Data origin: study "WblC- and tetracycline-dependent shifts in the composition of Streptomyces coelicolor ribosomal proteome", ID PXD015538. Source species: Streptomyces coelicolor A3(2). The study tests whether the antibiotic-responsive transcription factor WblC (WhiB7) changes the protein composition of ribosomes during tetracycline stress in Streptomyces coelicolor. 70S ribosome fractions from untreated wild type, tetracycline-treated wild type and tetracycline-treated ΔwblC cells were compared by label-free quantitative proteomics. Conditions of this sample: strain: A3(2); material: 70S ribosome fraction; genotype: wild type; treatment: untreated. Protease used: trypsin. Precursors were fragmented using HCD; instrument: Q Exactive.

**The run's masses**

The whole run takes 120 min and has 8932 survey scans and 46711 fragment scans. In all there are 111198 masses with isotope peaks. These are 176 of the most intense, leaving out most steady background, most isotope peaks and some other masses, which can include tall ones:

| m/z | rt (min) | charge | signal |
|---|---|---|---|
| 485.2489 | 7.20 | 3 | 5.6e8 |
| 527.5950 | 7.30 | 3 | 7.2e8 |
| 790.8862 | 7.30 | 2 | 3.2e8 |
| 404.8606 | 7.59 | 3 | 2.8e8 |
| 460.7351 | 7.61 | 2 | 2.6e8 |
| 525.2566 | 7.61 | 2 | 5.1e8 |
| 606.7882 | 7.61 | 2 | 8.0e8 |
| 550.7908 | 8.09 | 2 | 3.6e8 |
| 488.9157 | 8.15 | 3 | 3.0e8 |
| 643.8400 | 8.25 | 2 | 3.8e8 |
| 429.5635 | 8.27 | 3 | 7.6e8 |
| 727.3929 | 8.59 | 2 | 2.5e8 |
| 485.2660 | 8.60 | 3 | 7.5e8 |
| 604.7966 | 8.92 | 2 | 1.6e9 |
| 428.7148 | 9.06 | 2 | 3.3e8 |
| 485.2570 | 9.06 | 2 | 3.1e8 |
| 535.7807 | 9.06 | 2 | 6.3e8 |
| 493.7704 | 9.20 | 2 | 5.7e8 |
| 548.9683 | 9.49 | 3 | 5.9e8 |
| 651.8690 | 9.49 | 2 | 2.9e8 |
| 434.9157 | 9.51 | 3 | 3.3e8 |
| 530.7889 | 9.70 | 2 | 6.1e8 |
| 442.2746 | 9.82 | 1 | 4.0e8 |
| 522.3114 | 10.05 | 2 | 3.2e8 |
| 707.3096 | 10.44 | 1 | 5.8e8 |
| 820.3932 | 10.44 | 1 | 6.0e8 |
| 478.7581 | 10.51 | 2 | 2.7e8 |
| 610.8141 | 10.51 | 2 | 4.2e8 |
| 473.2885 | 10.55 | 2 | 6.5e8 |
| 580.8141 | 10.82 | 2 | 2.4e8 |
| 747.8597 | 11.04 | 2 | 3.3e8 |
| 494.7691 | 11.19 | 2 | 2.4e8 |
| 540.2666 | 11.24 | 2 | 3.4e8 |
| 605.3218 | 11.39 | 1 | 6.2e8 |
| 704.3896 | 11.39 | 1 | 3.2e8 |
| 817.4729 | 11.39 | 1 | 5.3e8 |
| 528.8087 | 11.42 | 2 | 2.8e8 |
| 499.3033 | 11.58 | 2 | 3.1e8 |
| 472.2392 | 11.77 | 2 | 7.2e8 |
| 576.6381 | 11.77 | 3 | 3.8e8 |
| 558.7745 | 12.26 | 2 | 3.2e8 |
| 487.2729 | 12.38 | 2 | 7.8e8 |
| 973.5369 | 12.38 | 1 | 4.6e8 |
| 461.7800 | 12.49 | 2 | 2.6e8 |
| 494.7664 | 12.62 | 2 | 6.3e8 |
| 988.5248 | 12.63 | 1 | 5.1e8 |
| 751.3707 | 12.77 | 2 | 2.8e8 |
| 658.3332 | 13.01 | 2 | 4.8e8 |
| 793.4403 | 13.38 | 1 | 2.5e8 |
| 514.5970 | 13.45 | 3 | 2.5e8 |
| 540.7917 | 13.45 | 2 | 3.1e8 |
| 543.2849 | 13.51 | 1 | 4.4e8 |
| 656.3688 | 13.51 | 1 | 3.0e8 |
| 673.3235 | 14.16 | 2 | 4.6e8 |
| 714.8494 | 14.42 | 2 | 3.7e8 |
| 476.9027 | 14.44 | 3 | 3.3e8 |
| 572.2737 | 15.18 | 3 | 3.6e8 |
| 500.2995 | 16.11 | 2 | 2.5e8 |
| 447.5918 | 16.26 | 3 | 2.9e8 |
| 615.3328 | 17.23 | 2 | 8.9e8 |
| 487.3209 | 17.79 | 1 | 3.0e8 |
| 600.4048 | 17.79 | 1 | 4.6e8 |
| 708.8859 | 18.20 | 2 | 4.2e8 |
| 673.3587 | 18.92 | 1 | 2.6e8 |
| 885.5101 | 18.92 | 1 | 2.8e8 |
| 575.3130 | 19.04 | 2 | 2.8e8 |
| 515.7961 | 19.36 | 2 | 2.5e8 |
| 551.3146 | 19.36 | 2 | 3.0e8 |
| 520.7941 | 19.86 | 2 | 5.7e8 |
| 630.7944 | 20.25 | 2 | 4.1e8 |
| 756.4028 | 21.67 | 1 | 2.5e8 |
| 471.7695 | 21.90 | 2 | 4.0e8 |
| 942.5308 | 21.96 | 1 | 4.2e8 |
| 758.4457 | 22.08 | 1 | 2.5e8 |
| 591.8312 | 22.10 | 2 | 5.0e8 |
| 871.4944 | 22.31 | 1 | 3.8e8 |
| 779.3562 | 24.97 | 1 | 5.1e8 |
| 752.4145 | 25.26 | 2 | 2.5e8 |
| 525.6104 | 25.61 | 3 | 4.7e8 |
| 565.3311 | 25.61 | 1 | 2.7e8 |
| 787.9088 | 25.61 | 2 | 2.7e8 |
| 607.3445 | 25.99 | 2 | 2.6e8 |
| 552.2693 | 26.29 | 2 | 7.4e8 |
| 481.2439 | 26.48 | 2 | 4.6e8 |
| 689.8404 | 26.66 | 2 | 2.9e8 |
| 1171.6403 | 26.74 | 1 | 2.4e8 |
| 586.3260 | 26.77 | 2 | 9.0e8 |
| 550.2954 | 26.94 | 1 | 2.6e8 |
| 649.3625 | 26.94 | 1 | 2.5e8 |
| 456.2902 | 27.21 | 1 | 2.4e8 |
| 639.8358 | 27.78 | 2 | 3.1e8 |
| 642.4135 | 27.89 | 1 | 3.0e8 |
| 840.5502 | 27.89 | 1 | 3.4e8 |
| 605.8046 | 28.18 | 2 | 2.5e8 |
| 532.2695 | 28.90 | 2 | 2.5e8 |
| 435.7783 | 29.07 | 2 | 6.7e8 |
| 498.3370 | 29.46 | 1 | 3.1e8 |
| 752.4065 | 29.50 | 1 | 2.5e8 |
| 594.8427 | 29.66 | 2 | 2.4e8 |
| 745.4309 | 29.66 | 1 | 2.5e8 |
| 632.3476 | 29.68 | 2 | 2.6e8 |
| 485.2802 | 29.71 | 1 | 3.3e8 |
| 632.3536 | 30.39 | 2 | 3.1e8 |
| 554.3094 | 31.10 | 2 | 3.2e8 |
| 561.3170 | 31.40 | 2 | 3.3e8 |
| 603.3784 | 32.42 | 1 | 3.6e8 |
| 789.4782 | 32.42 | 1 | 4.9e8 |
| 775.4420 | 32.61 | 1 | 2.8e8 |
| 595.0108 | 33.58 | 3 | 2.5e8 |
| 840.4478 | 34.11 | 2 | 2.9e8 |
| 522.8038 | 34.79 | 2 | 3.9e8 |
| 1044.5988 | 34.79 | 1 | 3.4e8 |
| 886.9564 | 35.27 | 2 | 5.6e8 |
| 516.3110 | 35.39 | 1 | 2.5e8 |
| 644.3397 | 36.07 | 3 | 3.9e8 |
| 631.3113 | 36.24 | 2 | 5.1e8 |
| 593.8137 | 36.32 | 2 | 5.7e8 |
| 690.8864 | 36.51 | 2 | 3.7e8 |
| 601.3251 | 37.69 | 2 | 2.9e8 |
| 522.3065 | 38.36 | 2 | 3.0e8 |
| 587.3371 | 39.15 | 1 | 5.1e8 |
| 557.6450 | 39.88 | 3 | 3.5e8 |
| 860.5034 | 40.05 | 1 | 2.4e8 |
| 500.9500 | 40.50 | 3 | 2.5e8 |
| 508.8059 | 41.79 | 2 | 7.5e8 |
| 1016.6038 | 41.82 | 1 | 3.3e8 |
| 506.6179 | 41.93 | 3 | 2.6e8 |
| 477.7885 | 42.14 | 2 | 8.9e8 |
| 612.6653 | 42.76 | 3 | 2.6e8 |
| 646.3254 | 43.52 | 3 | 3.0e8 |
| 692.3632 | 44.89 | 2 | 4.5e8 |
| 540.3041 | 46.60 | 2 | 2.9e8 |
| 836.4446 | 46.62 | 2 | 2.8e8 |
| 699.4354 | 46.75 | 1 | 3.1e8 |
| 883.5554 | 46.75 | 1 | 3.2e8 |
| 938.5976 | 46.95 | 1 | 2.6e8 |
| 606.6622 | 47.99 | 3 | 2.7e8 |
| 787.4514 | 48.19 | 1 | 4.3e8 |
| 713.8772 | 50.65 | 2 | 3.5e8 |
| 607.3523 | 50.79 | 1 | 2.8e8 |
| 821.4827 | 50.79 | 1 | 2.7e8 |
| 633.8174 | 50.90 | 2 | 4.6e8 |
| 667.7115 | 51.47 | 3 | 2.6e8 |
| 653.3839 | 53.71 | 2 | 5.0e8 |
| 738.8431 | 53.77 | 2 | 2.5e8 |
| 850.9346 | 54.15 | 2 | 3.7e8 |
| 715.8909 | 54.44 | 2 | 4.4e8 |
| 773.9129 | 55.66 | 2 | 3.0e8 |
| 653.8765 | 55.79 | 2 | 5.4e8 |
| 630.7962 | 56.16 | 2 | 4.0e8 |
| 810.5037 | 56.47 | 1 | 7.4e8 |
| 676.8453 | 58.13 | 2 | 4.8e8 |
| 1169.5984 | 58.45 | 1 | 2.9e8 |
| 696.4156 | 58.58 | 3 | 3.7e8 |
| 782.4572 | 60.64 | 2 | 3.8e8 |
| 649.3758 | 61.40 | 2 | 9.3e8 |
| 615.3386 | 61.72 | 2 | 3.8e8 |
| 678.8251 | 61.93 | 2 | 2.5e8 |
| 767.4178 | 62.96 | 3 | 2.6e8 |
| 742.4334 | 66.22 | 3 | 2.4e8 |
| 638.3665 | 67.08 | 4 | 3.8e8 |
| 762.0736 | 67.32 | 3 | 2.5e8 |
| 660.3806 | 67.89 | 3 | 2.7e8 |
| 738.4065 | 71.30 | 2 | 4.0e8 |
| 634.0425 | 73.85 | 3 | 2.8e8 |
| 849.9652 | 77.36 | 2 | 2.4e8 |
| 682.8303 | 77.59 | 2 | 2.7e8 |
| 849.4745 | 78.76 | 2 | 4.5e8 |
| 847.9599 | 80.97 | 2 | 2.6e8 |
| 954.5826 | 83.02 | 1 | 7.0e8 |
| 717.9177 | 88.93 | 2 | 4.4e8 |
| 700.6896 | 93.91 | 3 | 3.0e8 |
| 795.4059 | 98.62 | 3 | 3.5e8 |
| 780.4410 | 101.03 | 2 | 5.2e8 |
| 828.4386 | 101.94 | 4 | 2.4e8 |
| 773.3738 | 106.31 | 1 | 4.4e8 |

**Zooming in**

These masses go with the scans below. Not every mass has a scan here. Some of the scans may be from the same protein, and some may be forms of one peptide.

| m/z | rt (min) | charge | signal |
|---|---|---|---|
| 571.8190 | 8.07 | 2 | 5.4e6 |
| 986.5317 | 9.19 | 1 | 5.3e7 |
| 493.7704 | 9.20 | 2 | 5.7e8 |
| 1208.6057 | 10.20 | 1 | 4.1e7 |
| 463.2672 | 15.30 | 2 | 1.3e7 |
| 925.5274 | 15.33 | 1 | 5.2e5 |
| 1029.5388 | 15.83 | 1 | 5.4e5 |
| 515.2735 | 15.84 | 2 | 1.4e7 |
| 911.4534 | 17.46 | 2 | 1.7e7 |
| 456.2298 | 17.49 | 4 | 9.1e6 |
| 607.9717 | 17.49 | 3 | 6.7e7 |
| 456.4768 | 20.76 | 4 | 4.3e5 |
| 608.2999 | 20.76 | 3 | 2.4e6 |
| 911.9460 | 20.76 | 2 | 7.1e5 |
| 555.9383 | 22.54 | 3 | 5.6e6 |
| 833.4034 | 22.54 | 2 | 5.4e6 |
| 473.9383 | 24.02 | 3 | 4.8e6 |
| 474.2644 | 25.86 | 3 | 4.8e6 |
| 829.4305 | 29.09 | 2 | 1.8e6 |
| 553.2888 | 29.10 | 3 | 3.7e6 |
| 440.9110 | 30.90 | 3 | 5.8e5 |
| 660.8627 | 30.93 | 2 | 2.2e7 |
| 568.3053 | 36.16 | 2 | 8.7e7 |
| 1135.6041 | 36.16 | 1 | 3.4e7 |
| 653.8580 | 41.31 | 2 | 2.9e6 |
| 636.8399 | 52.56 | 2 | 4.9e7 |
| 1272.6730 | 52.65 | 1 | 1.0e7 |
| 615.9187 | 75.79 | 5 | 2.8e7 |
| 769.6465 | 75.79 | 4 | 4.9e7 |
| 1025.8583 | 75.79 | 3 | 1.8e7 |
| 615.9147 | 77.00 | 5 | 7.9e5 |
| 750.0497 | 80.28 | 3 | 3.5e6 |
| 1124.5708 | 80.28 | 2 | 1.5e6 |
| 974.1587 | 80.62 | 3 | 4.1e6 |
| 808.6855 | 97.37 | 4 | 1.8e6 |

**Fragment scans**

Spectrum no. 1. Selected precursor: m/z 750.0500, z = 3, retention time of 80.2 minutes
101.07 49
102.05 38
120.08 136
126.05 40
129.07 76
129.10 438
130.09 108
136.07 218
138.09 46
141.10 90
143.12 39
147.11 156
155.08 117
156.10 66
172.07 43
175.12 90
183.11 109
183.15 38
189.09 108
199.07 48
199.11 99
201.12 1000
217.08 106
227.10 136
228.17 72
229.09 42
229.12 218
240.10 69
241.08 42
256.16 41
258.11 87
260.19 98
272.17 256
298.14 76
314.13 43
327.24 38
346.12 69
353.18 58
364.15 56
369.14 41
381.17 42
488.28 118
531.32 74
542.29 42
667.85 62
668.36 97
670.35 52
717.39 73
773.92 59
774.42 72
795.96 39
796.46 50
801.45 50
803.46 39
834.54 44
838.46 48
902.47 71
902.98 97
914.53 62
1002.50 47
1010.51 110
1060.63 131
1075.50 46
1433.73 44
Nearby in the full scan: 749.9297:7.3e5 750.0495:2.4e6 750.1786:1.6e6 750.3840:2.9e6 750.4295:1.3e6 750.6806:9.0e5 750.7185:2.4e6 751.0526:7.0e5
Peak annotations: 147.11 is y(1), 260.19 is y(2), 488.28 is y(4), 667.85 is y(11)^2, 717.39 is y(12)^2, 773.92 is y(13)^2, 902.47 is y(15)^2, 1010.51 is y(17)^2, 229.12 is b(2), 129.10 is y(1)-18, 130.09 is y(1)-17, 298.14 is b(3)-18, 201.12 is a(2), 346.12 is internal-SEE, 101.07 is immonium Q, 102.05 is immonium E, 136.07 is immonium Y, 668.36 is y(11)^2 iso1, 902.98 is y(15)^2 iso1
Best candidate: DLSEEQLVAIREYVDNNIK
Certainty: probable
Other contenders: none close
From: Small ribosomal subunit protein uS13 (rpsM, O86773)

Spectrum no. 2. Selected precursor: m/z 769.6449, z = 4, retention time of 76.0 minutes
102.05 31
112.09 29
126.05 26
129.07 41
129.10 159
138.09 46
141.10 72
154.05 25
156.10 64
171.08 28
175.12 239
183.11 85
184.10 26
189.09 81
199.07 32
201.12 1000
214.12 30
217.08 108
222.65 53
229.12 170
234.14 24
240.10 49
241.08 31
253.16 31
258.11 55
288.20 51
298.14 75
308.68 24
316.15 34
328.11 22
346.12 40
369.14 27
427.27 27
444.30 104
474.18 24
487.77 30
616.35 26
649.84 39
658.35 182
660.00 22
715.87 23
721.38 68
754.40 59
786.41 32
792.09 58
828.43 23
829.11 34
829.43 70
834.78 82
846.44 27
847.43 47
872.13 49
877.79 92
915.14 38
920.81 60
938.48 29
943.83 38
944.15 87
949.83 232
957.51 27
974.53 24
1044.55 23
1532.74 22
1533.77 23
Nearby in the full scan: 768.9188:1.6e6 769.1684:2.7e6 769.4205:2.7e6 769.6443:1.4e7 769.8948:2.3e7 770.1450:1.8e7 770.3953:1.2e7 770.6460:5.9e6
Peak annotations: 175.12 is y(1), 444.30 is y(3), 222.65 is y(3)^2, 616.35 is y(5), 308.68 is y(5)^2, 846.44 is y(7), 974.53 is y(8), 487.77 is y(8)^2, 658.35 is y(11)^2, 715.87 is y(12)^2, 660.00 is y(16)^3, 721.38 is y(18)^3, 754.40 is y(19)^3, 792.09 is y(20)^3, 834.78 is y(21)^3, 877.79 is y(22)^3, 920.81 is y(23)^3, 949.83 is y(24)^3, 229.12 is b(2), 316.15 is b(3), 427.27 is y(3)-17, 828.43 is y(7)-18, 957.51 is y(8)-17, 649.84 is y(11)-17^2, 298.14 is b(3)-18, 201.12 is a(2), 189.09 is internal-SE-28, 199.07 is internal-SE-18, 217.08 is internal-SE, 240.10 is internal-EQ-18, 258.11 is internal-EQ, 328.11 is internal-SEE-18, 346.12 is internal-SEE, 474.18 is internal-SEEQ, 102.05 is immonium E, 112.09 is immonium R-17
Best candidate: DLSEEQLVAIREYVDNNIKTEGDLRR
Certainty: confident
Other contenders: none close
From: Small ribosomal subunit protein uS13 (rpsM, O86773)

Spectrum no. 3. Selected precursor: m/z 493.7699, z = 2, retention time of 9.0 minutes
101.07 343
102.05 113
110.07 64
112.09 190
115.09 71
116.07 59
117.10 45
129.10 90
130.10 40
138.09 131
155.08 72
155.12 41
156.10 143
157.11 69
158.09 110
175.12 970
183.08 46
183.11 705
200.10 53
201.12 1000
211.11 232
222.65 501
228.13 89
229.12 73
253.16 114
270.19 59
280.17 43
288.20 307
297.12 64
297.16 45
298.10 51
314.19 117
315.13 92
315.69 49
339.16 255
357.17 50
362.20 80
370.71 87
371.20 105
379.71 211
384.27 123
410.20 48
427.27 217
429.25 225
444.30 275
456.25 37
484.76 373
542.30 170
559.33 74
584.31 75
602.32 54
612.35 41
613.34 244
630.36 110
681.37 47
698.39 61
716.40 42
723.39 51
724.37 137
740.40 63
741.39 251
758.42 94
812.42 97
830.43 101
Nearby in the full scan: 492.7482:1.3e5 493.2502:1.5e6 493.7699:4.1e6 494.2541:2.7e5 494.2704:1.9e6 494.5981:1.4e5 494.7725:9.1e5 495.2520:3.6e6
Peak annotations: 175.12 is y(1), 444.30 is y(3), 559.33 is y(4), 280.17 is y(4)^2, 630.36 is y(5), 315.69 is y(5)^2, 758.42 is y(6), 379.71 is y(6)^2, 429.25 is y(7)^2, 229.12 is b(2), 357.17 is b(3), 812.42 is b(7), 157.11 is y(1)-18, 158.09 is y(1)-17, 314.19 is y(2)-17, 427.27 is y(3)-17, 542.30 is y(4)-17, 612.35 is y(5)-18, 613.34 is y(5)-17, 740.40 is y(6)-18, 741.39 is y(6)-17, 370.71 is y(6)-18^2, 371.20 is y(6)-17^2, 211.11 is b(2)-18, 339.16 is b(3)-18, 410.20 is b(4)-18, 102.05 is a(1), 201.12 is a(2), 484.76 is parent-18^2, 200.10 is internal-QA, 228.13 is internal-VQ, 270.19 is internal-IR, 315.13 is internal-QAD, 456.25 is internal-ADIR, 101.07 is immonium Q, 112.09 is immonium R-17
Best candidate: EVQADIRR
Certainty: confident
Other contenders: none close
From: Small ribosomal subunit protein uS13 (rpsM, O86773)

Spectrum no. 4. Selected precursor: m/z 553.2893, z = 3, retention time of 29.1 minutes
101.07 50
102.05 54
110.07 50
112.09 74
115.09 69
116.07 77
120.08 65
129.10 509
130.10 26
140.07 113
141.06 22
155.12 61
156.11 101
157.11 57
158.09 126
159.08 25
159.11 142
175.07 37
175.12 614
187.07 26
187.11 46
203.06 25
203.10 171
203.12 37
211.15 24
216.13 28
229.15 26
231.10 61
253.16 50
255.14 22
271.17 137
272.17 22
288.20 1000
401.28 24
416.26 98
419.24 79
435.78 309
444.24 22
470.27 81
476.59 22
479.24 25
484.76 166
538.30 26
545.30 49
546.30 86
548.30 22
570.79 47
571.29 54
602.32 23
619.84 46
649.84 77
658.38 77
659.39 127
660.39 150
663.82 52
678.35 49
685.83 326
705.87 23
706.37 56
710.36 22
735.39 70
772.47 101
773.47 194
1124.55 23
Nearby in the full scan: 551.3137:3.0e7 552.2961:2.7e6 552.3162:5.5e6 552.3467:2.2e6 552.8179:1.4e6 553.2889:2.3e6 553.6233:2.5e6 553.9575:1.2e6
Peak annotations: 175.12 is y(1), 288.20 is y(2), 602.32 is y(5), 476.59 is y(12)^3, 231.10 is b(2), 479.24 is b(8)^2, 685.83 is b(12)^2, 157.11 is y(1)-18, 158.09 is y(1)-17, 271.17 is y(2)-17, 484.76 is y(8)-18^2, 619.84 is y(10)-17^2, 705.87 is y(12)-17^2, 203.10 is a(2), 159.08 is internal-EG-28, 187.07 is internal-EG, 101.07 is immonium Q, 102.05 is immonium E, 112.09 is immonium R-17
Best candidate: TEGDLRREVQADIR
Certainty: probable
Other contenders: none close
From: Small ribosomal subunit protein uS13 (rpsM, O86773)

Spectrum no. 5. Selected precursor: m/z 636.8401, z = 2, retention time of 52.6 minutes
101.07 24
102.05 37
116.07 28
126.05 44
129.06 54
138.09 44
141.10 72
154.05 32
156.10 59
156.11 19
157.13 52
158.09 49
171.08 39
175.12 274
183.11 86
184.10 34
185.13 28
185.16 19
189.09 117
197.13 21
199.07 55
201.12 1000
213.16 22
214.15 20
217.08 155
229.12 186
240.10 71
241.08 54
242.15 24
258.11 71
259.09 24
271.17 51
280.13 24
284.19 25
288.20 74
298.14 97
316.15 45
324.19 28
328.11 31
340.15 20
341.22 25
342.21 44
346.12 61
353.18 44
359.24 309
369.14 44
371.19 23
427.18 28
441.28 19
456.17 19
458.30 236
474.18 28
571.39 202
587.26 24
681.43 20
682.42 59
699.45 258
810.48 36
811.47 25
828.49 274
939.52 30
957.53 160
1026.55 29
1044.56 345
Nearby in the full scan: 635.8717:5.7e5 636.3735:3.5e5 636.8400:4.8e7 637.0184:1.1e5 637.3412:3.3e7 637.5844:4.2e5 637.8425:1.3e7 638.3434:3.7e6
Compared with scan 2, the neutral mass is about 1802.88 Da lighter. Recurring here: scan 2's b(2), b(3) and y(1).
Peak annotations: 175.12 is y(1), 288.20 is y(2), 359.24 is y(3), 458.30 is y(4), 571.39 is y(5), 699.45 is y(6), 828.49 is y(7), 957.53 is y(8), 1044.56 is y(9), 229.12 is b(2), 316.15 is b(3), 158.09 is y(1)-17, 271.17 is y(2)-17, 342.21 is y(3)-17, 441.28 is y(4)-17, 682.42 is y(6)-17, 810.48 is y(7)-18, 811.47 is y(7)-17, 939.52 is y(8)-18, 1026.55 is y(9)-18, 298.14 is b(3)-18, 427.18 is b(4)-18, 201.12 is a(2), 157.13 is internal-AI-28, 185.13 is internal-AI, 185.16 is internal-LV-28, 189.09 is internal-SE-28, 199.07 is internal-SE-18, 213.16 is internal-LV, 214.15 is internal-QL-28, 217.08 is internal-SE, 240.10 is internal-EQ-18, 241.08 is internal-EE-18, 242.15 is internal-QL, 258.11 is internal-EQ, 259.09 is internal-EE, 284.19 is internal-LVA, 328.11 is internal-SEE-18, 341.22 is internal-QLV, 346.12 is internal-SEE, 353.18 is internal-EQL-18, 371.19 is internal-EQL, 474.18 is internal-SEEQ, 101.07 is immonium Q, 102.05 is immonium E
Best candidate: DLSEEQLVAIR
Certainty: confident
Other contenders: none close
From: Small ribosomal subunit protein uS13 (rpsM, O86773)

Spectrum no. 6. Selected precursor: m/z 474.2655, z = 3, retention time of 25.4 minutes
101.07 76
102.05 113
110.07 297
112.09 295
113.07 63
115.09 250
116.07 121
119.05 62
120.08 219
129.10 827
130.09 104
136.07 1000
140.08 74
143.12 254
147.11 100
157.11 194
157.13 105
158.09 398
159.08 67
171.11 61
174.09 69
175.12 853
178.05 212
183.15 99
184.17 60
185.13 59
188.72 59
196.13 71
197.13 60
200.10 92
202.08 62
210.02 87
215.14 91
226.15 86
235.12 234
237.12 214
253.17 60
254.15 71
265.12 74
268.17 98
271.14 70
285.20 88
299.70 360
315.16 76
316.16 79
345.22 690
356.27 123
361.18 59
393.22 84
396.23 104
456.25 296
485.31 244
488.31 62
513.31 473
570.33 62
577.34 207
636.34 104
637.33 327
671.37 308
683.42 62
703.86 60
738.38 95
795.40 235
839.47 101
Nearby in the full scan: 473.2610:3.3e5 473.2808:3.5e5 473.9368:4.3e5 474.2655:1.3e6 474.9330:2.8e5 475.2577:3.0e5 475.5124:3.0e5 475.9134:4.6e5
Peak annotations: 175.12 is y(1), 345.22 is y(3), 637.33 is y(5), 738.38 is y(6), 795.40 is y(7), 285.20 is b(2), 513.31 is b(4), 683.42 is b(6), 157.11 is y(1)-18, 158.09 is y(1)-17, 456.25 is y(4)-18, 268.17 is b(2)-17, 356.27 is a(3), 485.31 is a(4), 102.05 is immonium E, 112.09 is immonium R-17, 136.07 is immonium Y
Best candidate: RKVEIGTYQ(+0.98)GLR
Certainty: probable
Other contenders: none close
From: Small ribosomal subunit protein uS13 (rpsM, O86773)

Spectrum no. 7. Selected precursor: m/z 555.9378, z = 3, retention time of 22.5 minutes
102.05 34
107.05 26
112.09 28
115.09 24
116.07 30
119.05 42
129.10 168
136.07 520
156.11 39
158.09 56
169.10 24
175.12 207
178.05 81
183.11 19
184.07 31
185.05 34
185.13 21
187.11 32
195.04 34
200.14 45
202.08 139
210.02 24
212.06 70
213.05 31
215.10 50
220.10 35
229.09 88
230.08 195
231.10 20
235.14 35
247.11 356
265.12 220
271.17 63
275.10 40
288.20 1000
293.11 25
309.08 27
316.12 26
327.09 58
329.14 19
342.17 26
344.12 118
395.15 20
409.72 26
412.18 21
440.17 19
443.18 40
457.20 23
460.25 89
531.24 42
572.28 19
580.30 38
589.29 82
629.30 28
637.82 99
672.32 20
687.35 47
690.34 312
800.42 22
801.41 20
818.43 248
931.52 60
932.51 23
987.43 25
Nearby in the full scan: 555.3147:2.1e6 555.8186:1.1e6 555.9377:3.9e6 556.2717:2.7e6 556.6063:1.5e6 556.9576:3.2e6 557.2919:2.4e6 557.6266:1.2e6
Peak annotations: 175.12 is y(1), 288.20 is y(2), 460.25 is y(4), 589.29 is y(5), 690.34 is y(6), 818.43 is y(7), 409.72 is y(7)^2, 931.52 is y(8), 580.30 is y(10)^2, 637.82 is y(11)^2, 687.35 is y(12)^2, 293.11 is b(2), 158.09 is y(1)-17, 271.17 is y(2)-17, 672.32 is y(6)-18, 800.42 is y(7)-18, 801.41 is y(7)-17, 629.30 is y(11)-17^2, 275.10 is b(2)-18, 102.05 is a(1), 265.12 is a(2), 187.11 is internal-VD-28, 215.10 is internal-VD, 229.09 is internal-NN, 230.08 is internal-DN, 231.10 is internal-TE, 329.14 is internal-VDN, 342.17 is internal-NNI, 344.12 is internal-DNN, 443.18 is internal-VDNN, 457.20 is internal-DNNI, 112.09 is immonium R-17, 136.07 is immonium Y
Best candidate: EYVDNNIKTEGDLR
Certainty: confident
Other contenders: none close
From: Small ribosomal subunit protein uS13 (rpsM, O86773)

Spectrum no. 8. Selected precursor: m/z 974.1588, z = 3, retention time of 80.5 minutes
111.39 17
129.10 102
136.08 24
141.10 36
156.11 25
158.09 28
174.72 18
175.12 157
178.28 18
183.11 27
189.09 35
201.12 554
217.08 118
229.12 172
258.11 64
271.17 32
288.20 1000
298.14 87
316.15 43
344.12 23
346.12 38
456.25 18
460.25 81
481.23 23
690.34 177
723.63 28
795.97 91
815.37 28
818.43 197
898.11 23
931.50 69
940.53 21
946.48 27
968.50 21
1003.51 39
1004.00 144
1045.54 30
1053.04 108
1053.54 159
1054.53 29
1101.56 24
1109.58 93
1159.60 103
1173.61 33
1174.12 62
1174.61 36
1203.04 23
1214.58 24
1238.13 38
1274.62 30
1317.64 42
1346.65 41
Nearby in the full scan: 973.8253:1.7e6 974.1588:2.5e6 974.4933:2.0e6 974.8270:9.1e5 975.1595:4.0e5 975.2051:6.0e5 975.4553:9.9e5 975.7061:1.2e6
Peak annotations: 175.12 is y(1), 288.20 is y(2), 460.25 is y(4), 690.34 is y(6), 818.43 is y(7), 931.50 is y(8), 1045.54 is y(9), 1159.60 is y(10), 1274.62 is y(11), 1003.51 is y(17)^2, 1053.04 is y(18)^2, 1109.58 is y(19)^2, 1173.61 is y(20)^2, 1238.13 is y(21)^2, 229.12 is b(2), 316.15 is b(3), 815.37 is b(7), 158.09 is y(1)-17, 271.17 is y(2)-17, 298.14 is b(3)-18, 201.12 is a(2), 189.09 is internal-SE-28, 217.08 is internal-SE, 258.11 is internal-EQ, 344.12 is internal-DNN, 346.12 is internal-SEE, 136.08 is immonium Y, 1053.54 is y(18)^2 iso1
Best candidate: DLSEEQLVAIREYVDNNIKTEGDLR selected as M+1
Certainty: confident
Other contenders: none close
From: Small ribosomal subunit protein uS13 (rpsM, O86773)

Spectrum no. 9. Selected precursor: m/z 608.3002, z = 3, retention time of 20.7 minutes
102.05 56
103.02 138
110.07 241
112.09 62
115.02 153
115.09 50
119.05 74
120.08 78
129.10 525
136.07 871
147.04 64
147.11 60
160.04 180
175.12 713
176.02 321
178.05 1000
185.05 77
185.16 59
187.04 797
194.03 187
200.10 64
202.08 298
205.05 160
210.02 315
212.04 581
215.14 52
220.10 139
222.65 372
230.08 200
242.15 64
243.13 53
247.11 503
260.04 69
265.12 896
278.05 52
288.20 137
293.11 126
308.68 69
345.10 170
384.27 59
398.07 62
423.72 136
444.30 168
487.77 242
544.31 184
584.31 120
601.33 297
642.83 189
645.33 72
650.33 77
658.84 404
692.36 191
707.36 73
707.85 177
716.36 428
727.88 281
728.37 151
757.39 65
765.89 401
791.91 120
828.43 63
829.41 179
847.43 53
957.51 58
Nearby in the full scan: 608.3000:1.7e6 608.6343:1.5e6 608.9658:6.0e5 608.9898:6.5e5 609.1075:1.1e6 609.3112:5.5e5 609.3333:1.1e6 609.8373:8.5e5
Against scan 7, this peptide measures about 157.09 Da heavier. The peaks in common include that scan's b(2) and y(1). Shifted by that mass, divided by the ion's charge: scan 7's y(10)^2 to 658.84 (y(11)^2 here), y(11)^2 to 716.36 (y(12)^2 here), y(12)^2 to 765.89 (y(13)^2 here).
Peak annotations: 175.12 is y(1), 444.30 is y(3), 222.65 is y(3)^2, 308.68 is y(5)^2, 423.72 is y(7)^2, 487.77 is y(8)^2, 544.31 is y(9)^2, 601.33 is y(10)^2, 658.84 is y(11)^2, 716.36 is y(12)^2, 765.89 is y(13)^2, 847.43 is y(14)^2, 293.11 is b(2), 728.37 is y(6)-17, 828.43 is y(7)-18, 829.41 is y(7)-17, 957.51 is y(8)-17, 650.33 is y(11)-17^2, 707.36 is y(12)-18^2, 707.85 is y(12)-17^2, 102.05 is a(1), 265.12 is a(2), 230.08 is internal-N(+0.98)N, 345.10 is internal-DN(+0.98)N, 112.09 is immonium R-17, 136.07 is immonium Y
Best candidate: EYVDN(+0.98)NIKTEGDLRR
Certainty: probable
Other contenders: none close
From: Small ribosomal subunit protein uS13 (rpsM, O86773)

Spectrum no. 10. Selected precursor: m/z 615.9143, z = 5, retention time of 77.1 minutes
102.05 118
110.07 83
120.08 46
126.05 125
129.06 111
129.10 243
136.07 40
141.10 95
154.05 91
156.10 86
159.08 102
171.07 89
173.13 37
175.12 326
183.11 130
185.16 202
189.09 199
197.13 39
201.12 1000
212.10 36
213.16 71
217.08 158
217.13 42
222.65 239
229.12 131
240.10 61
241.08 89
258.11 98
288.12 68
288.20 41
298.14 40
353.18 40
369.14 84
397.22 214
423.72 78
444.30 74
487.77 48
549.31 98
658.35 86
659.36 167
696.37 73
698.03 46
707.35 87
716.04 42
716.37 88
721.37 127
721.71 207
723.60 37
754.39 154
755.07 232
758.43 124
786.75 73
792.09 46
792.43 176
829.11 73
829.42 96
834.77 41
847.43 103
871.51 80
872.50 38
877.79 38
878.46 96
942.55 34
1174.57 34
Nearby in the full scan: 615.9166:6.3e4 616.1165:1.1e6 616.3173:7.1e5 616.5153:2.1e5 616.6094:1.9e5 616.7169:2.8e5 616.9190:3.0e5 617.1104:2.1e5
Same neutral mass as scan 2, in a different charge state. Recurring here: that scan's y(3)^2, y(8)^2, y(11)^2, y(18)^3, y(19)^3, y(20)^3, y(21)^3 and y(22)^3.
Peak annotations: 175.12 is y(1), 444.30 is y(3), 222.65 is y(3)^2, 423.72 is y(7)^2, 487.77 is y(8)^2, 658.35 is y(11)^2, 721.37 is y(18)^3, 754.39 is y(19)^3, 792.09 is y(20)^3, 834.77 is y(21)^3, 877.79 is y(22)^3, 229.12 is b(2), 829.42 is y(7)-17, 707.35 is y(12)-17^2, 298.14 is b(3)-18, 201.12 is a(2), 288.12 is internal-TEG, 102.05 is immonium E, 136.07 is immonium Y, 721.71 is y(18)^3 iso1
Best candidate: DLSEEQLVAIREYVDNNIKTEGDLRR
Certainty: probable
Other contenders: none close
From: Small ribosomal subunit protein uS13 (rpsM, O86773)

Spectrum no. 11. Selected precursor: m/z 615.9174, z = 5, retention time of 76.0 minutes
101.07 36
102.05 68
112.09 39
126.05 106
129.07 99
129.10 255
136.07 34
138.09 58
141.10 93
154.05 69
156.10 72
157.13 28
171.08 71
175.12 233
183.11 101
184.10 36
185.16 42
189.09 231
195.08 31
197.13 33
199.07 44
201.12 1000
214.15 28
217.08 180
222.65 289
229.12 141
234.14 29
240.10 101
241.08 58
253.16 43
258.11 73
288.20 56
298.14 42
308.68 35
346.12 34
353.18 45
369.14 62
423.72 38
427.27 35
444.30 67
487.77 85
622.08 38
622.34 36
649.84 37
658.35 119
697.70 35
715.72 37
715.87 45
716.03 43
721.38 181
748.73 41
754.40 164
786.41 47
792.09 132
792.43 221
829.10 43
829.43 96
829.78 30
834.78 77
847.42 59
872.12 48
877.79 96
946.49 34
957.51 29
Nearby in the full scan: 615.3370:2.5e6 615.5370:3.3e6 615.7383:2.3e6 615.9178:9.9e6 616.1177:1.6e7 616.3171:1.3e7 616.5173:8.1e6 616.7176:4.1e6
Same neutral mass as scan 2, in a different charge state and at about the same time. Recurring here: scan 2's y(5)^2, y(8)^2, y(11)^2, y(18)^3, y(19)^3, y(20)^3, y(21)^3 and y(22)^3.
Peak annotations: 175.12 is y(1), 444.30 is y(3), 222.65 is y(3)^2, 308.68 is y(5)^2, 423.72 is y(7)^2, 487.77 is y(8)^2, 658.35 is y(11)^2, 697.70 is y(17)^3, 721.38 is y(18)^3, 754.40 is y(19)^3, 792.09 is y(20)^3, 834.78 is y(21)^3, 877.79 is y(22)^3, 229.12 is b(2), 427.27 is y(3)-17, 957.51 is y(8)-17, 649.84 is y(11)-17^2, 298.14 is b(3)-18, 201.12 is a(2), 189.09 is internal-SE-28, 199.07 is internal-SE-18, 217.08 is internal-SE, 240.10 is internal-EQ-18, 258.11 is internal-EQ, 346.12 is internal-SEE, 101.07 is immonium Q, 102.05 is immonium E, 112.09 is immonium R-17, 136.07 is immonium Y, 792.43 is y(20)^3 iso1
Best candidate: DLSEEQLVAIREYVDNNIKTEGDLRR
Certainty: confident
Other contenders: none close
From: Small ribosomal subunit protein uS13 (rpsM, O86773)

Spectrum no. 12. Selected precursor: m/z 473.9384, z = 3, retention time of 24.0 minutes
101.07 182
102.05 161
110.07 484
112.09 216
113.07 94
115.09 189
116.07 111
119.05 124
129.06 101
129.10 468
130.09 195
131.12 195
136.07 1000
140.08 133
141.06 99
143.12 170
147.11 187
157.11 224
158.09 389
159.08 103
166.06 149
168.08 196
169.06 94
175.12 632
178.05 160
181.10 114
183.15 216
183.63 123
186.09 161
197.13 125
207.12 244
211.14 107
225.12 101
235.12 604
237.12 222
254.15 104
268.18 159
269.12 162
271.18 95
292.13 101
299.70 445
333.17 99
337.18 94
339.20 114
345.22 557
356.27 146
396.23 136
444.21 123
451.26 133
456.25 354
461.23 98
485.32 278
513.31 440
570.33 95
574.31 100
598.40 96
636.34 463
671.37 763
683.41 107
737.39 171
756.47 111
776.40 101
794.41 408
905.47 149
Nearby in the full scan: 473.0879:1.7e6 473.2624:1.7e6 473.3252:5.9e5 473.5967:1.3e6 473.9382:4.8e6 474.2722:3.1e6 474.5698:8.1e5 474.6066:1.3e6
Relative to scan 6, the neutral mass is about 0.98 Da lighter. Recurring here: that scan's b(4), b(6), y(1) and y(3). Moved by the same mass: scan 6's y(5) to 636.34, y(6) to 737.39, y(7) to 794.41.
Peak annotations: 175.12 is y(1), 345.22 is y(3), 636.34 is y(5), 737.39 is y(6), 794.41 is y(7), 513.31 is b(4), 683.41 is b(6), 157.11 is y(1)-18, 158.09 is y(1)-17, 271.18 is y(2)-17, 456.25 is y(4)-17, 776.40 is y(7)-18, 268.18 is b(2)-17, 183.63 is b(3)-18^2, 356.27 is a(3), 485.32 is a(4), 101.07 is immonium Q, 102.05 is immonium E, 112.09 is immonium R-17, 136.07 is immonium Y
Best candidate: RKVEIGTYQGLR
Certainty: confident
Other contenders: none close
From: Small ribosomal subunit protein uS13 (rpsM, O86773)
Probable co-eluting peptide: IQGTIPHPIQGEK [z=3] - 147.11 is y(1), 333.17 is y(3), 461.23 is y(4), 574.31 is y(5), 671.37 is y(6), 905.47 is y(8)

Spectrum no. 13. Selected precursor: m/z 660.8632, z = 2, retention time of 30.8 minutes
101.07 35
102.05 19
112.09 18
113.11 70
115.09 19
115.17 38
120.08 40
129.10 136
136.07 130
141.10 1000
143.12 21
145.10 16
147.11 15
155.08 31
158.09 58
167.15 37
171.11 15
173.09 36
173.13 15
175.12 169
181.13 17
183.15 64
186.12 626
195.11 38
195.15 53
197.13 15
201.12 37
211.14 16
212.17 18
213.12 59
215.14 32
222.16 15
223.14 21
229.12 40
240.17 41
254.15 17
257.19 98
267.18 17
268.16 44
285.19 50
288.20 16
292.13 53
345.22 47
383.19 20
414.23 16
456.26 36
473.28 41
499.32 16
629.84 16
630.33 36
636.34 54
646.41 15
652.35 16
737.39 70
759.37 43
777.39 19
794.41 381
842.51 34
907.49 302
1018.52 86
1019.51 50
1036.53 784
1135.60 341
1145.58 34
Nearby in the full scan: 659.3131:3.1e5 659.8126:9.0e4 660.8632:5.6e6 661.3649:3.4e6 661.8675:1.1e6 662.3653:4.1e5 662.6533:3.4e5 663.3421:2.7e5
Compared with scan 12, this peptide measures about 99.08 Da lighter. Shared peaks include scan 12's y(1), y(3), y(5), y(6) and y(7). Shifted by that mass: scan 12's b(4) to 414.23 (b(3) here).
Peak annotations: 175.12 is y(1), 288.20 is y(2), 345.22 is y(3), 473.28 is y(4), 636.34 is y(5), 737.39 is y(6), 794.41 is y(7), 907.49 is y(8), 1036.53 is y(9), 1135.60 is y(10), 186.12 is b(1), 285.19 is b(2), 414.23 is b(3), 158.09 is y(1)-17, 456.26 is y(4)-17, 777.39 is y(7)-17, 1018.52 is y(9)-18, 1019.51 is y(9)-17, 267.18 is b(2)-18, 268.16 is b(2)-17, 257.19 is a(2), 652.35 is parent-17^2, 143.12 is internal-IG-28, 171.11 is internal-IG, 201.12 is internal-VE-28, 229.12 is internal-VE, 292.13 is internal-YQ, 101.07 is immonium Q, 102.05 is immonium E, 112.09 is immonium R-17, 136.07 is immonium Y
Best candidate: (+57.02)-KVEIGTYQGLR
Certainty: possible
Other contenders: K(+57.02)VEIGTYQGLR (unlikely)
From: Small ribosomal subunit protein uS13 (rpsM, O86773)

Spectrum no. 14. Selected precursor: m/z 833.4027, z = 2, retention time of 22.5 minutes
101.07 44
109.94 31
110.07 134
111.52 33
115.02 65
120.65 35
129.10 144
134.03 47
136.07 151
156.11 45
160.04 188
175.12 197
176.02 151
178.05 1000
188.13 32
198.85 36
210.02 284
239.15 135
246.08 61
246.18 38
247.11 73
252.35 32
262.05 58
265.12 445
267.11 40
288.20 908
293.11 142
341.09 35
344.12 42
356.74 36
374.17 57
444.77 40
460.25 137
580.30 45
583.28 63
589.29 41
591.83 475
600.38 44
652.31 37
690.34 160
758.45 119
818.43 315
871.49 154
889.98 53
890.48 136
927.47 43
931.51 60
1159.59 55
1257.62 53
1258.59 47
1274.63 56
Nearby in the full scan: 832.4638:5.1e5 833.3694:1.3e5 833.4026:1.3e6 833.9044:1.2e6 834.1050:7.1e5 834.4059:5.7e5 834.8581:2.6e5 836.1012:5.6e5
The same neutral mass as scan 7, at another charge and at about the same time. Shared peaks include that scan's y(1), y(2), y(4), y(5), y(6), y(7), y(8) and y(10)^2.
Peak annotations: 175.12 is y(1), 288.20 is y(2), 460.25 is y(4), 589.29 is y(5), 690.34 is y(6), 818.43 is y(7), 931.51 is y(8), 1159.59 is y(10), 580.30 is y(10)^2, 1274.63 is y(11), 293.11 is b(2), 374.17 is b(3)-18, 265.12 is a(2), 344.12 is internal-DNN, 136.07 is immonium Y
Best candidate: EYVDNNIKTEGDLR
Certainty: confident
Other contenders: none close
From: Small ribosomal subunit protein uS13 (rpsM, O86773)

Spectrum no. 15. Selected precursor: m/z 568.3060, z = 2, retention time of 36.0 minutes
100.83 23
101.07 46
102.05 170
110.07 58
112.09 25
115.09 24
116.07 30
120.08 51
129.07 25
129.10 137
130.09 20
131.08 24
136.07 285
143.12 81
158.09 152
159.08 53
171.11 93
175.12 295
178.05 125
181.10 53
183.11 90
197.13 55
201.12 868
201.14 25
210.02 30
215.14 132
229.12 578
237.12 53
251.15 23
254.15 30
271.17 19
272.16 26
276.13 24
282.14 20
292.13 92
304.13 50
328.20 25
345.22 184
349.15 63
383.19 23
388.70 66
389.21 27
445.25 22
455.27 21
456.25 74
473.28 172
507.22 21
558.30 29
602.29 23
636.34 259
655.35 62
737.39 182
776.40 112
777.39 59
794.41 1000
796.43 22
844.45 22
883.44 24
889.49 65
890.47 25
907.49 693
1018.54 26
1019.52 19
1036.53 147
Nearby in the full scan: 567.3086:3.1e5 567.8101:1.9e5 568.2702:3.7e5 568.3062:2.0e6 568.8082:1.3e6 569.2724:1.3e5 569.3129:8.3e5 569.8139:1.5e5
Compared with scan 12, the neutral mass is about 284.20 Da lighter. Recurring here: scan 12's y(1), y(3), y(5), y(6) and y(7). Moved by the same mass: scan 12's b(4) to 229.12 (b(2) here).
Peak annotations: 175.12 is y(1), 345.22 is y(3), 473.28 is y(4), 636.34 is y(5), 737.39 is y(6), 794.41 is y(7), 907.49 is y(8), 1036.53 is y(9), 229.12 is b(2), 158.09 is y(1)-17, 271.17 is y(2)-17, 328.20 is y(3)-17, 455.27 is y(4)-18, 456.25 is y(4)-17, 776.40 is y(7)-18, 777.39 is y(7)-17, 388.70 is y(7)-18^2, 889.49 is y(8)-18, 890.47 is y(8)-17, 445.25 is y(8)-18^2, 1018.54 is y(9)-18, 1019.52 is y(9)-17, 201.12 is a(2), 131.08 is internal-GT-28, 143.12 is internal-IG-28, 159.08 is internal-GT, 171.11 is internal-IG, 254.15 is internal-IGT-18, 272.16 is internal-IGT, 292.13 is internal-YQ, 349.15 is internal-YQG, 101.07 is immonium Q, 102.05 is immonium E, 112.09 is immonium R-17, 136.07 is immonium Y
Best candidate: VEIGTYQGLR
Certainty: confident
Other contenders: none close
From: Small ribosomal subunit protein uS13 (rpsM, O86773)

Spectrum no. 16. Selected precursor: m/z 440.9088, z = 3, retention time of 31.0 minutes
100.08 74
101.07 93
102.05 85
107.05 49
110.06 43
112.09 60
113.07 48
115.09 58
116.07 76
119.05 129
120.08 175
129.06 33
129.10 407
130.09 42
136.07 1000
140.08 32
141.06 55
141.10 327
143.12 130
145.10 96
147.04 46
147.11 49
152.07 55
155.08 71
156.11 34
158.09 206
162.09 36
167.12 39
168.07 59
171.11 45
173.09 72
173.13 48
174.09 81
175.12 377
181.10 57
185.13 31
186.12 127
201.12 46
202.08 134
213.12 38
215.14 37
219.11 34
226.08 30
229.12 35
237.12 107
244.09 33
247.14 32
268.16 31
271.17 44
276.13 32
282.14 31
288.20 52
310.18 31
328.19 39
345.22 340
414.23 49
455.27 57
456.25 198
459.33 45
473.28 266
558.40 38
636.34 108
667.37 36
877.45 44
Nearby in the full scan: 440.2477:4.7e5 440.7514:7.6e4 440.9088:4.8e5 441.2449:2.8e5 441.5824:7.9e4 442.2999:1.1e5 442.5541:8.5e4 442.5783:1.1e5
Compared with scan 12, this peptide measures about 99.09 Da lighter. The peaks in common include scan 12's y(1), y(3) and y(5). Shifted by that mass: that scan's b(4) to 414.23 (b(3) here).
Peak annotations: 175.12 is y(1), 288.20 is y(2), 345.22 is y(3), 473.28 is y(4), 636.34 is y(5), 186.12 is b(1), 414.23 is b(3), 158.09 is y(1)-17, 271.17 is y(2)-17, 328.19 is y(3)-17, 455.27 is y(4)-18, 456.25 is y(4)-17, 268.16 is b(2)-17, 667.37 is b(6)-18, 143.12 is internal-IG-28, 171.11 is internal-IG, 201.12 is internal-VE-28, 229.12 is internal-VE, 101.07 is immonium Q, 102.05 is immonium E, 112.09 is immonium R-17, 136.07 is immonium Y
Best candidate: (+57.02)-KVEIGTYQGLR
Certainty: likely
Other contenders: K(+57.02)VEIGTYQGLR (unlikely)
From: Small ribosomal subunit protein uS13 (rpsM, O86773)

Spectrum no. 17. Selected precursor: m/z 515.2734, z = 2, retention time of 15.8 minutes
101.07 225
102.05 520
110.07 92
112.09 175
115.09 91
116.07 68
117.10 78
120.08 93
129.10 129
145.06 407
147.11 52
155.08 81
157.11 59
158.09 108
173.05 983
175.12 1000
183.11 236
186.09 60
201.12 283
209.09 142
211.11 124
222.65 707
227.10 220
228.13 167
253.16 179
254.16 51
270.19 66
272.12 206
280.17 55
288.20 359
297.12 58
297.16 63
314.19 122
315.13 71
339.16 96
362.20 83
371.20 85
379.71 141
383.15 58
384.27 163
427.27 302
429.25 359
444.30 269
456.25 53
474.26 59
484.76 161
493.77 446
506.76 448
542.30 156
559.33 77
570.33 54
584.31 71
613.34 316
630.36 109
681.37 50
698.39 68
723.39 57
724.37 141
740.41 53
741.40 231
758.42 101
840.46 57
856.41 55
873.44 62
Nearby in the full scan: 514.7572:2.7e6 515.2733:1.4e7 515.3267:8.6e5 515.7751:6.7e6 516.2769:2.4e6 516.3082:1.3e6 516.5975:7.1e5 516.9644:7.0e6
Compared with scan 3, this peptide measures about 43.01 Da heavier. Shared peaks include that scan's y(1), y(3), y(4), y(4)^2, y(5), y(6), y(6)^2 and y(7)^2. Shifted by that mass: scan 3's b(2) to 272.12.
Peak annotations: 175.12 is y(1), 444.30 is y(3), 559.33 is y(4), 280.17 is y(4)^2, 630.36 is y(5), 758.42 is y(6), 379.71 is y(6)^2, 429.25 is y(7)^2, 173.05 is b(1), 272.12 is b(2), 157.11 is y(1)-18, 158.09 is y(1)-17, 314.19 is y(2)-17, 427.27 is y(3)-17, 542.30 is y(4)-17, 613.34 is y(5)-17, 740.41 is y(6)-18, 741.40 is y(6)-17, 371.20 is y(6)-17^2, 840.46 is y(7)-17, 383.15 is b(3)-17, 145.06 is a(1), 506.76 is parent-17^2, 228.13 is internal-VQ, 270.19 is internal-IR, 315.13 is internal-QAD, 456.25 is internal-ADIR, 101.07 is immonium Q, 102.05 is immonium E, 112.09 is immonium R-17
Best candidate: (+43.01)-EVQADIRR
Certainty: probable
Other contenders: none close
From: Small ribosomal subunit protein uS13 (rpsM, O86773)

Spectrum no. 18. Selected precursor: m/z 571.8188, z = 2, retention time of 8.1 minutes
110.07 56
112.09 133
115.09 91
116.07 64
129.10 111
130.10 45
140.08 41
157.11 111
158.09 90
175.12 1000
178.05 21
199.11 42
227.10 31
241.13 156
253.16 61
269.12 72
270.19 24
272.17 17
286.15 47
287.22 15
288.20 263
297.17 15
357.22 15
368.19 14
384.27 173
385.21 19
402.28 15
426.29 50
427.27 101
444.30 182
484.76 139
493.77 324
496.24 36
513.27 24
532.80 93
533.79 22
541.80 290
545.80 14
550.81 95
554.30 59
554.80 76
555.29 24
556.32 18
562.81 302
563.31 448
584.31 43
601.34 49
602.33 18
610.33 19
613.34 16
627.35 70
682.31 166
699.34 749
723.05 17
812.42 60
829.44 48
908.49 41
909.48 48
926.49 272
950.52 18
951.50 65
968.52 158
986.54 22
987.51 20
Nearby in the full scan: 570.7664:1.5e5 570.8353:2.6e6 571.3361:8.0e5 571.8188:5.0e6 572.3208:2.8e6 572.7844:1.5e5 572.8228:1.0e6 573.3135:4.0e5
Against scan 3, the neutral mass is about 156.10 Da heavier. Shared peaks include that scan's y(1) and y(3). Shifted by that mass: scan 3's b(2) to 385.21 (b(3) here), b(3) to 513.27 (b(4) here), b(7) to 968.52 (b(8) here).
Peak annotations: 175.12 is y(1), 444.30 is y(3), 986.54 is y(8), 493.77 is y(8)^2, 286.15 is b(2), 385.21 is b(3), 513.27 is b(4), 584.31 is b(5), 699.34 is b(6), 812.42 is b(7), 968.52 is b(8), 484.76 is b(8)^2, 157.11 is y(1)-18, 158.09 is y(1)-17, 426.29 is y(3)-18, 427.27 is y(3)-17, 613.34 is y(5)-17, 269.12 is b(2)-17, 368.19 is b(3)-17, 496.24 is b(4)-17, 682.31 is b(6)-17, 950.52 is b(8)-18, 951.50 is b(8)-17, 357.22 is a(3), 556.32 is a(5), 562.81 is parent-18^2, 563.31 is parent-17^2, 270.19 is internal-IR, 112.09 is immonium R-17
Best candidate: REVQADIRR
Certainty: confident
Other contenders: none close
From: Small ribosomal subunit protein uS13 (rpsM, O86773)

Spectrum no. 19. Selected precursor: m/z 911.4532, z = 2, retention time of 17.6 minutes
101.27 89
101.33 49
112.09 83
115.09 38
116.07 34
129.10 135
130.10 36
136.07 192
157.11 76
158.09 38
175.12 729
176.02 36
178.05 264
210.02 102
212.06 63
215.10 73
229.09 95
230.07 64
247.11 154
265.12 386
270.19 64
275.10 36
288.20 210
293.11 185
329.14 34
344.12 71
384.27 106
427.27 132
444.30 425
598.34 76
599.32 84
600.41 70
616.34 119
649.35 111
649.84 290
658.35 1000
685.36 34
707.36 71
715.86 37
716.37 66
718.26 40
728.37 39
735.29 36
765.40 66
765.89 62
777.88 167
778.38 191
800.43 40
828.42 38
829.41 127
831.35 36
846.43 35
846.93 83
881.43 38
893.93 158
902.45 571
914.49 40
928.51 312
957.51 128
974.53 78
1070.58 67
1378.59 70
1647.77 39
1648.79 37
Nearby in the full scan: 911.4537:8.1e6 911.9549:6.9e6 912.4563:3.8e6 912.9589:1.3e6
Compared with scan 9, the neutral mass is about 0.99 Da lighter. Shared peaks include that scan's b(2), y(1) and y(3). Shifted by that mass, divided by the ion's charge: scan 9's y(11)^2 to 658.35, y(12)^2 to 715.86, y(13)^2 to 765.40, y(14)^2 to 846.93.
Peak annotations: 175.12 is y(1), 444.30 is y(3), 616.34 is y(5), 846.43 is y(7), 974.53 is y(8), 658.35 is y(11)^2, 715.86 is y(12)^2, 765.40 is y(13)^2, 846.93 is y(14)^2, 293.11 is b(2), 735.29 is b(6), 1378.59 is b(12), 1647.77 is b(14), 157.11 is y(1)-18, 158.09 is y(1)-17, 427.27 is y(3)-17, 598.34 is y(5)-18, 599.32 is y(5)-17, 728.37 is y(6)-17, 828.42 is y(7)-18, 829.41 is y(7)-17, 957.51 is y(8)-17, 1070.58 is y(9)-17, 649.35 is y(11)-18^2, 649.84 is y(11)-17^2, 707.36 is y(12)-17^2, 275.10 is b(2)-18, 718.26 is b(6)-17, 831.35 is b(7)-17, 265.12 is a(2), 902.45 is parent-18^2, 215.10 is internal-VD, 229.09 is internal-NN, 230.07 is internal-DN, 270.19 is internal-LR, 329.14 is internal-VDN, 344.12 is internal-DNN, 112.09 is immonium R-17, 136.07 is immonium Y
Best candidate: EYVDNNIKTEGDLRR
Certainty: confident
Other contenders: none close
From: Small ribosomal subunit protein uS13 (rpsM, O86773)

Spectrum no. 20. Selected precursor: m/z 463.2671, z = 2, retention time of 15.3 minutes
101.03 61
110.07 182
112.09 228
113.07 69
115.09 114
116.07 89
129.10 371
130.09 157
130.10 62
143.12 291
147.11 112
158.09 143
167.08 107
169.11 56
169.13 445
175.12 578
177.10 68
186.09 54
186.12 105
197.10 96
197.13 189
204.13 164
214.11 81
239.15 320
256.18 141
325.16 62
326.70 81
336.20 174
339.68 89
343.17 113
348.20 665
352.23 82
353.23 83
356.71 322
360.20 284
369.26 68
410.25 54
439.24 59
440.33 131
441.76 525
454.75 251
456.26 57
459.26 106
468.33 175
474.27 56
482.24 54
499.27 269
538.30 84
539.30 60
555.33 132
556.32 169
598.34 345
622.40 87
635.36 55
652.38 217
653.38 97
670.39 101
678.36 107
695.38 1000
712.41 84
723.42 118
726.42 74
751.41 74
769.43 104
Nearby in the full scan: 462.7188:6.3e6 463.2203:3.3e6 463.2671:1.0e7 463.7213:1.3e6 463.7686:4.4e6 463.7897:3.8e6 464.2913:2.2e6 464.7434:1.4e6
Peak annotations: 175.12 is y(1), 360.20 is y(3), 712.41 is y(6), 356.71 is y(6)^2, 101.03 is b(1), 214.11 is b(2), 751.41 is b(7), 158.09 is y(1)-17, 343.17 is y(3)-17, 499.27 is y(4)-17, 598.34 is y(5)-17, 695.38 is y(6)-17, 348.20 is y(6)-17^2, 186.12 is a(2), 723.42 is a(7), 454.75 is parent-17^2, 169.13 is internal-PV-28, 186.09 is internal-GQ, 197.13 is internal-PV, 256.18 is internal-VR, 353.23 is internal-PVR, 410.25 is internal-PVRG, 538.30 is internal-PVRGQ, 112.09 is immonium R-17
Best candidate: (+43.01)-GLPVRGQR
Certainty: probable
Other contenders: none close
From: Small ribosomal subunit protein uS13 (rpsM, O86773)

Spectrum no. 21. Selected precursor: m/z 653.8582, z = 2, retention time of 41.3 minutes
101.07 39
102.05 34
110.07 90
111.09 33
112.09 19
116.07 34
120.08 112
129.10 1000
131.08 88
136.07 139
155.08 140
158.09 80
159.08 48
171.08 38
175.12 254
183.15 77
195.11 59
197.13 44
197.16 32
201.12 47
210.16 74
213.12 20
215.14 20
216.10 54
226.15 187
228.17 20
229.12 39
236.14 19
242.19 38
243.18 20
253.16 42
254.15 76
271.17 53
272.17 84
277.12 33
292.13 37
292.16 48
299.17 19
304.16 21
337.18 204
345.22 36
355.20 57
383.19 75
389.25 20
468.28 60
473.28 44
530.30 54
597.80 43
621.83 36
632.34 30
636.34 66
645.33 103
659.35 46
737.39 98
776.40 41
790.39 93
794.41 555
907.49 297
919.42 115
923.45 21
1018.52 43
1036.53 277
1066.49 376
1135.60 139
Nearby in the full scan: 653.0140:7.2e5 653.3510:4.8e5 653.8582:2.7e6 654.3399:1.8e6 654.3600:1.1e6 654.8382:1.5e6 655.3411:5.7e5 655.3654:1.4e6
Relative to scan 12, the neutral mass is about 113.09 Da lighter. The peaks in common include that scan's y(1), y(3), y(5), y(6) and y(7).
Peak annotations: 175.12 is y(1), 345.22 is y(3), 473.28 is y(4), 636.34 is y(5), 737.39 is y(6), 794.41 is y(7), 907.49 is y(8), 1036.53 is y(9), 1135.60 is y(10), 271.17 is b(2), 158.09 is y(1)-17, 776.40 is y(7)-18, 1018.52 is y(9)-18, 253.16 is b(2)-18, 254.15 is b(2)-17, 383.19 is b(3)-17, 243.18 is a(2), 299.17 is internal-QGL, 101.07 is immonium Q, 102.05 is immonium E, 112.09 is immonium R-17, 136.07 is immonium Y
Best candidate: (+43.01)-KVEIGTYQGLR
Certainty: likely
Other contenders: K(+43.01)VEIGTYQGLR (unlikely)
From: Small ribosomal subunit protein uS13 (rpsM, O86773)

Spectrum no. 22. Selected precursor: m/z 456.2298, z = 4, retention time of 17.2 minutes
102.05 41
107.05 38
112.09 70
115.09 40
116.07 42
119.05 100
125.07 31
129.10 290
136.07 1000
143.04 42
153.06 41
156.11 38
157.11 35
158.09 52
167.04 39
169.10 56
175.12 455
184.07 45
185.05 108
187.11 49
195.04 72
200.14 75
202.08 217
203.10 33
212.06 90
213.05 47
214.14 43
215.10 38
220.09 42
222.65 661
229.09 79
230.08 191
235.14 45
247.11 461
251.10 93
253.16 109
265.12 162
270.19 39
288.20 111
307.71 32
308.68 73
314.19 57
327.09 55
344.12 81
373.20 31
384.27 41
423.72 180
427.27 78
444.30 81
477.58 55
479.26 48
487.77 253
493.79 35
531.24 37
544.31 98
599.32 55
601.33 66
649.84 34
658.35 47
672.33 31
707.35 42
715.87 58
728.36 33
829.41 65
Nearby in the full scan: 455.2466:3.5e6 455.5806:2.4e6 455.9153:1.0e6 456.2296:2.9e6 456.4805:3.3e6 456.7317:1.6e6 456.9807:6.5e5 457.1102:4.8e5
The same neutral mass as scan 19, in a different charge state and at about the same time. Recurring here: that scan's y(1), y(3), y(11)^2 and y(12)^2.
Peak annotations: 175.12 is y(1), 444.30 is y(3), 222.65 is y(3)^2, 308.68 is y(5)^2, 373.20 is y(6)^2, 423.72 is y(7)^2, 487.77 is y(8)^2, 544.31 is y(9)^2, 601.33 is y(10)^2, 658.35 is y(11)^2, 715.87 is y(12)^2, 477.58 is y(12)^3, 157.11 is y(1)-18, 158.09 is y(1)-17, 314.19 is y(2)-17, 427.27 is y(3)-17, 214.14 is y(3)-17^2, 599.32 is y(5)-17, 728.36 is y(6)-17, 829.41 is y(7)-17, 479.26 is y(8)-17^2, 649.84 is y(11)-17^2, 707.35 is y(12)-17^2, 102.05 is a(1), 265.12 is a(2), 187.11 is internal-VD-28, 215.10 is internal-VD, 229.09 is internal-NN, 230.08 is internal-DN, 270.19 is internal-LR, 344.12 is internal-DNN, 112.09 is immonium R-17, 136.07 is immonium Y
Best candidate: EYVDNNIKTEGDLRR
Certainty: confident
Other contenders: none close
From: Small ribosomal subunit protein uS13 (rpsM, O86773)

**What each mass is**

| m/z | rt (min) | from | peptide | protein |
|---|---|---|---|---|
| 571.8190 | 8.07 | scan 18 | REVQADIRR | rpsM |
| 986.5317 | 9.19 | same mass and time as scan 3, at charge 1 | EVQADIRR | rpsM |
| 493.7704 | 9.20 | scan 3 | EVQADIRR | rpsM |
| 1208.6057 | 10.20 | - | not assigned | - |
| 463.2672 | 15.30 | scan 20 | (+43.01)-GLPVRGQR | rpsM |
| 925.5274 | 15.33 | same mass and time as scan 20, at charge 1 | (+43.01)-GLPVRGQR | rpsM |
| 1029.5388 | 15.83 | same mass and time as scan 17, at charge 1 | (+43.01)-EVQADIRR | rpsM |
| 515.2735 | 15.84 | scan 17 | (+43.01)-EVQADIRR | rpsM |
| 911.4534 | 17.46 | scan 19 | EYVDNNIKTEGDLRR | rpsM |
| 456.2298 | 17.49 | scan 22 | EYVDNNIKTEGDLRR | rpsM |
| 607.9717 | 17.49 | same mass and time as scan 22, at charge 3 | EYVDNNIKTEGDLRR | rpsM |
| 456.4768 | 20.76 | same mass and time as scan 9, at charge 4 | EYVDN(+0.98)NIKTEGDLRR | rpsM |
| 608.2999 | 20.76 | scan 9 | EYVDN(+0.98)NIKTEGDLRR | rpsM |
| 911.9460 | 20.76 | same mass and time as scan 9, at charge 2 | EYVDN(+0.98)NIKTEGDLRR | rpsM |
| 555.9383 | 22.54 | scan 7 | EYVDNNIKTEGDLR | rpsM |
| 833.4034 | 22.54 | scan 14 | EYVDNNIKTEGDLR | rpsM |
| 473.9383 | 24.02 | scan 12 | RKVEIGTYQGLR | rpsM |
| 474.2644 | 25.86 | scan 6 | RKVEIGTYQ(+0.98)GLR | rpsM |
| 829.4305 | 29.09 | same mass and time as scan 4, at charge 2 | TEGDLRREVQADIR | rpsM |
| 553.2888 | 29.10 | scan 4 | TEGDLRREVQADIR | rpsM |
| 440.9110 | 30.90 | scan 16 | (+57.02)-KVEIGTYQGLR (site uncertain) | rpsM |
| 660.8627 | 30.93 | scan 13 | (+57.02)-KVEIGTYQGLR (site uncertain) | rpsM |
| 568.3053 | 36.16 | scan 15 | VEIGTYQGLR | rpsM |
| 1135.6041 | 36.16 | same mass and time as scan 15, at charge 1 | VEIGTYQGLR | rpsM |
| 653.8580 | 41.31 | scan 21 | (+43.01)-KVEIGTYQGLR (site uncertain) | rpsM |
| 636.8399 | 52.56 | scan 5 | DLSEEQLVAIR | rpsM |
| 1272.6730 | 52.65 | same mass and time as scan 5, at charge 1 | DLSEEQLVAIR | rpsM |
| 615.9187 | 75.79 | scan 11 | DLSEEQLVAIREYVDNNIKTEGDLRR | rpsM |
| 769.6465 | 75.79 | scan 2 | DLSEEQLVAIREYVDNNIKTEGDLRR | rpsM |
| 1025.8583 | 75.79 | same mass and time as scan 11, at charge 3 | DLSEEQLVAIREYVDNNIKTEGDLRR | rpsM |
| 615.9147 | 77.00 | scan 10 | DLSEEQLVAIREYVDNNIKTEGDLRR | rpsM |
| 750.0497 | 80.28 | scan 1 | DLSEEQLVAIREYVDNNIK | rpsM |
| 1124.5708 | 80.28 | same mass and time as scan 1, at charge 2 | DLSEEQLVAIREYVDNNIK | rpsM |
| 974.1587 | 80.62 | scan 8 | DLSEEQLVAIREYVDNNIKTEGDLR selected as M+1 | rpsM |
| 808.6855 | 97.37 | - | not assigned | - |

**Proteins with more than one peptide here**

- Scans 1, 2, 3, 4, 5, 6, 7, 8, 9, 10, 11, 12, 13, 14, 15, 16, 17, 18, 19, 20, 21 and 22: 13 peptides of Small ribosomal subunit protein uS13 (rpsM, O86773). These scans cover residues 47-91 and 95-102 of its 126 residues.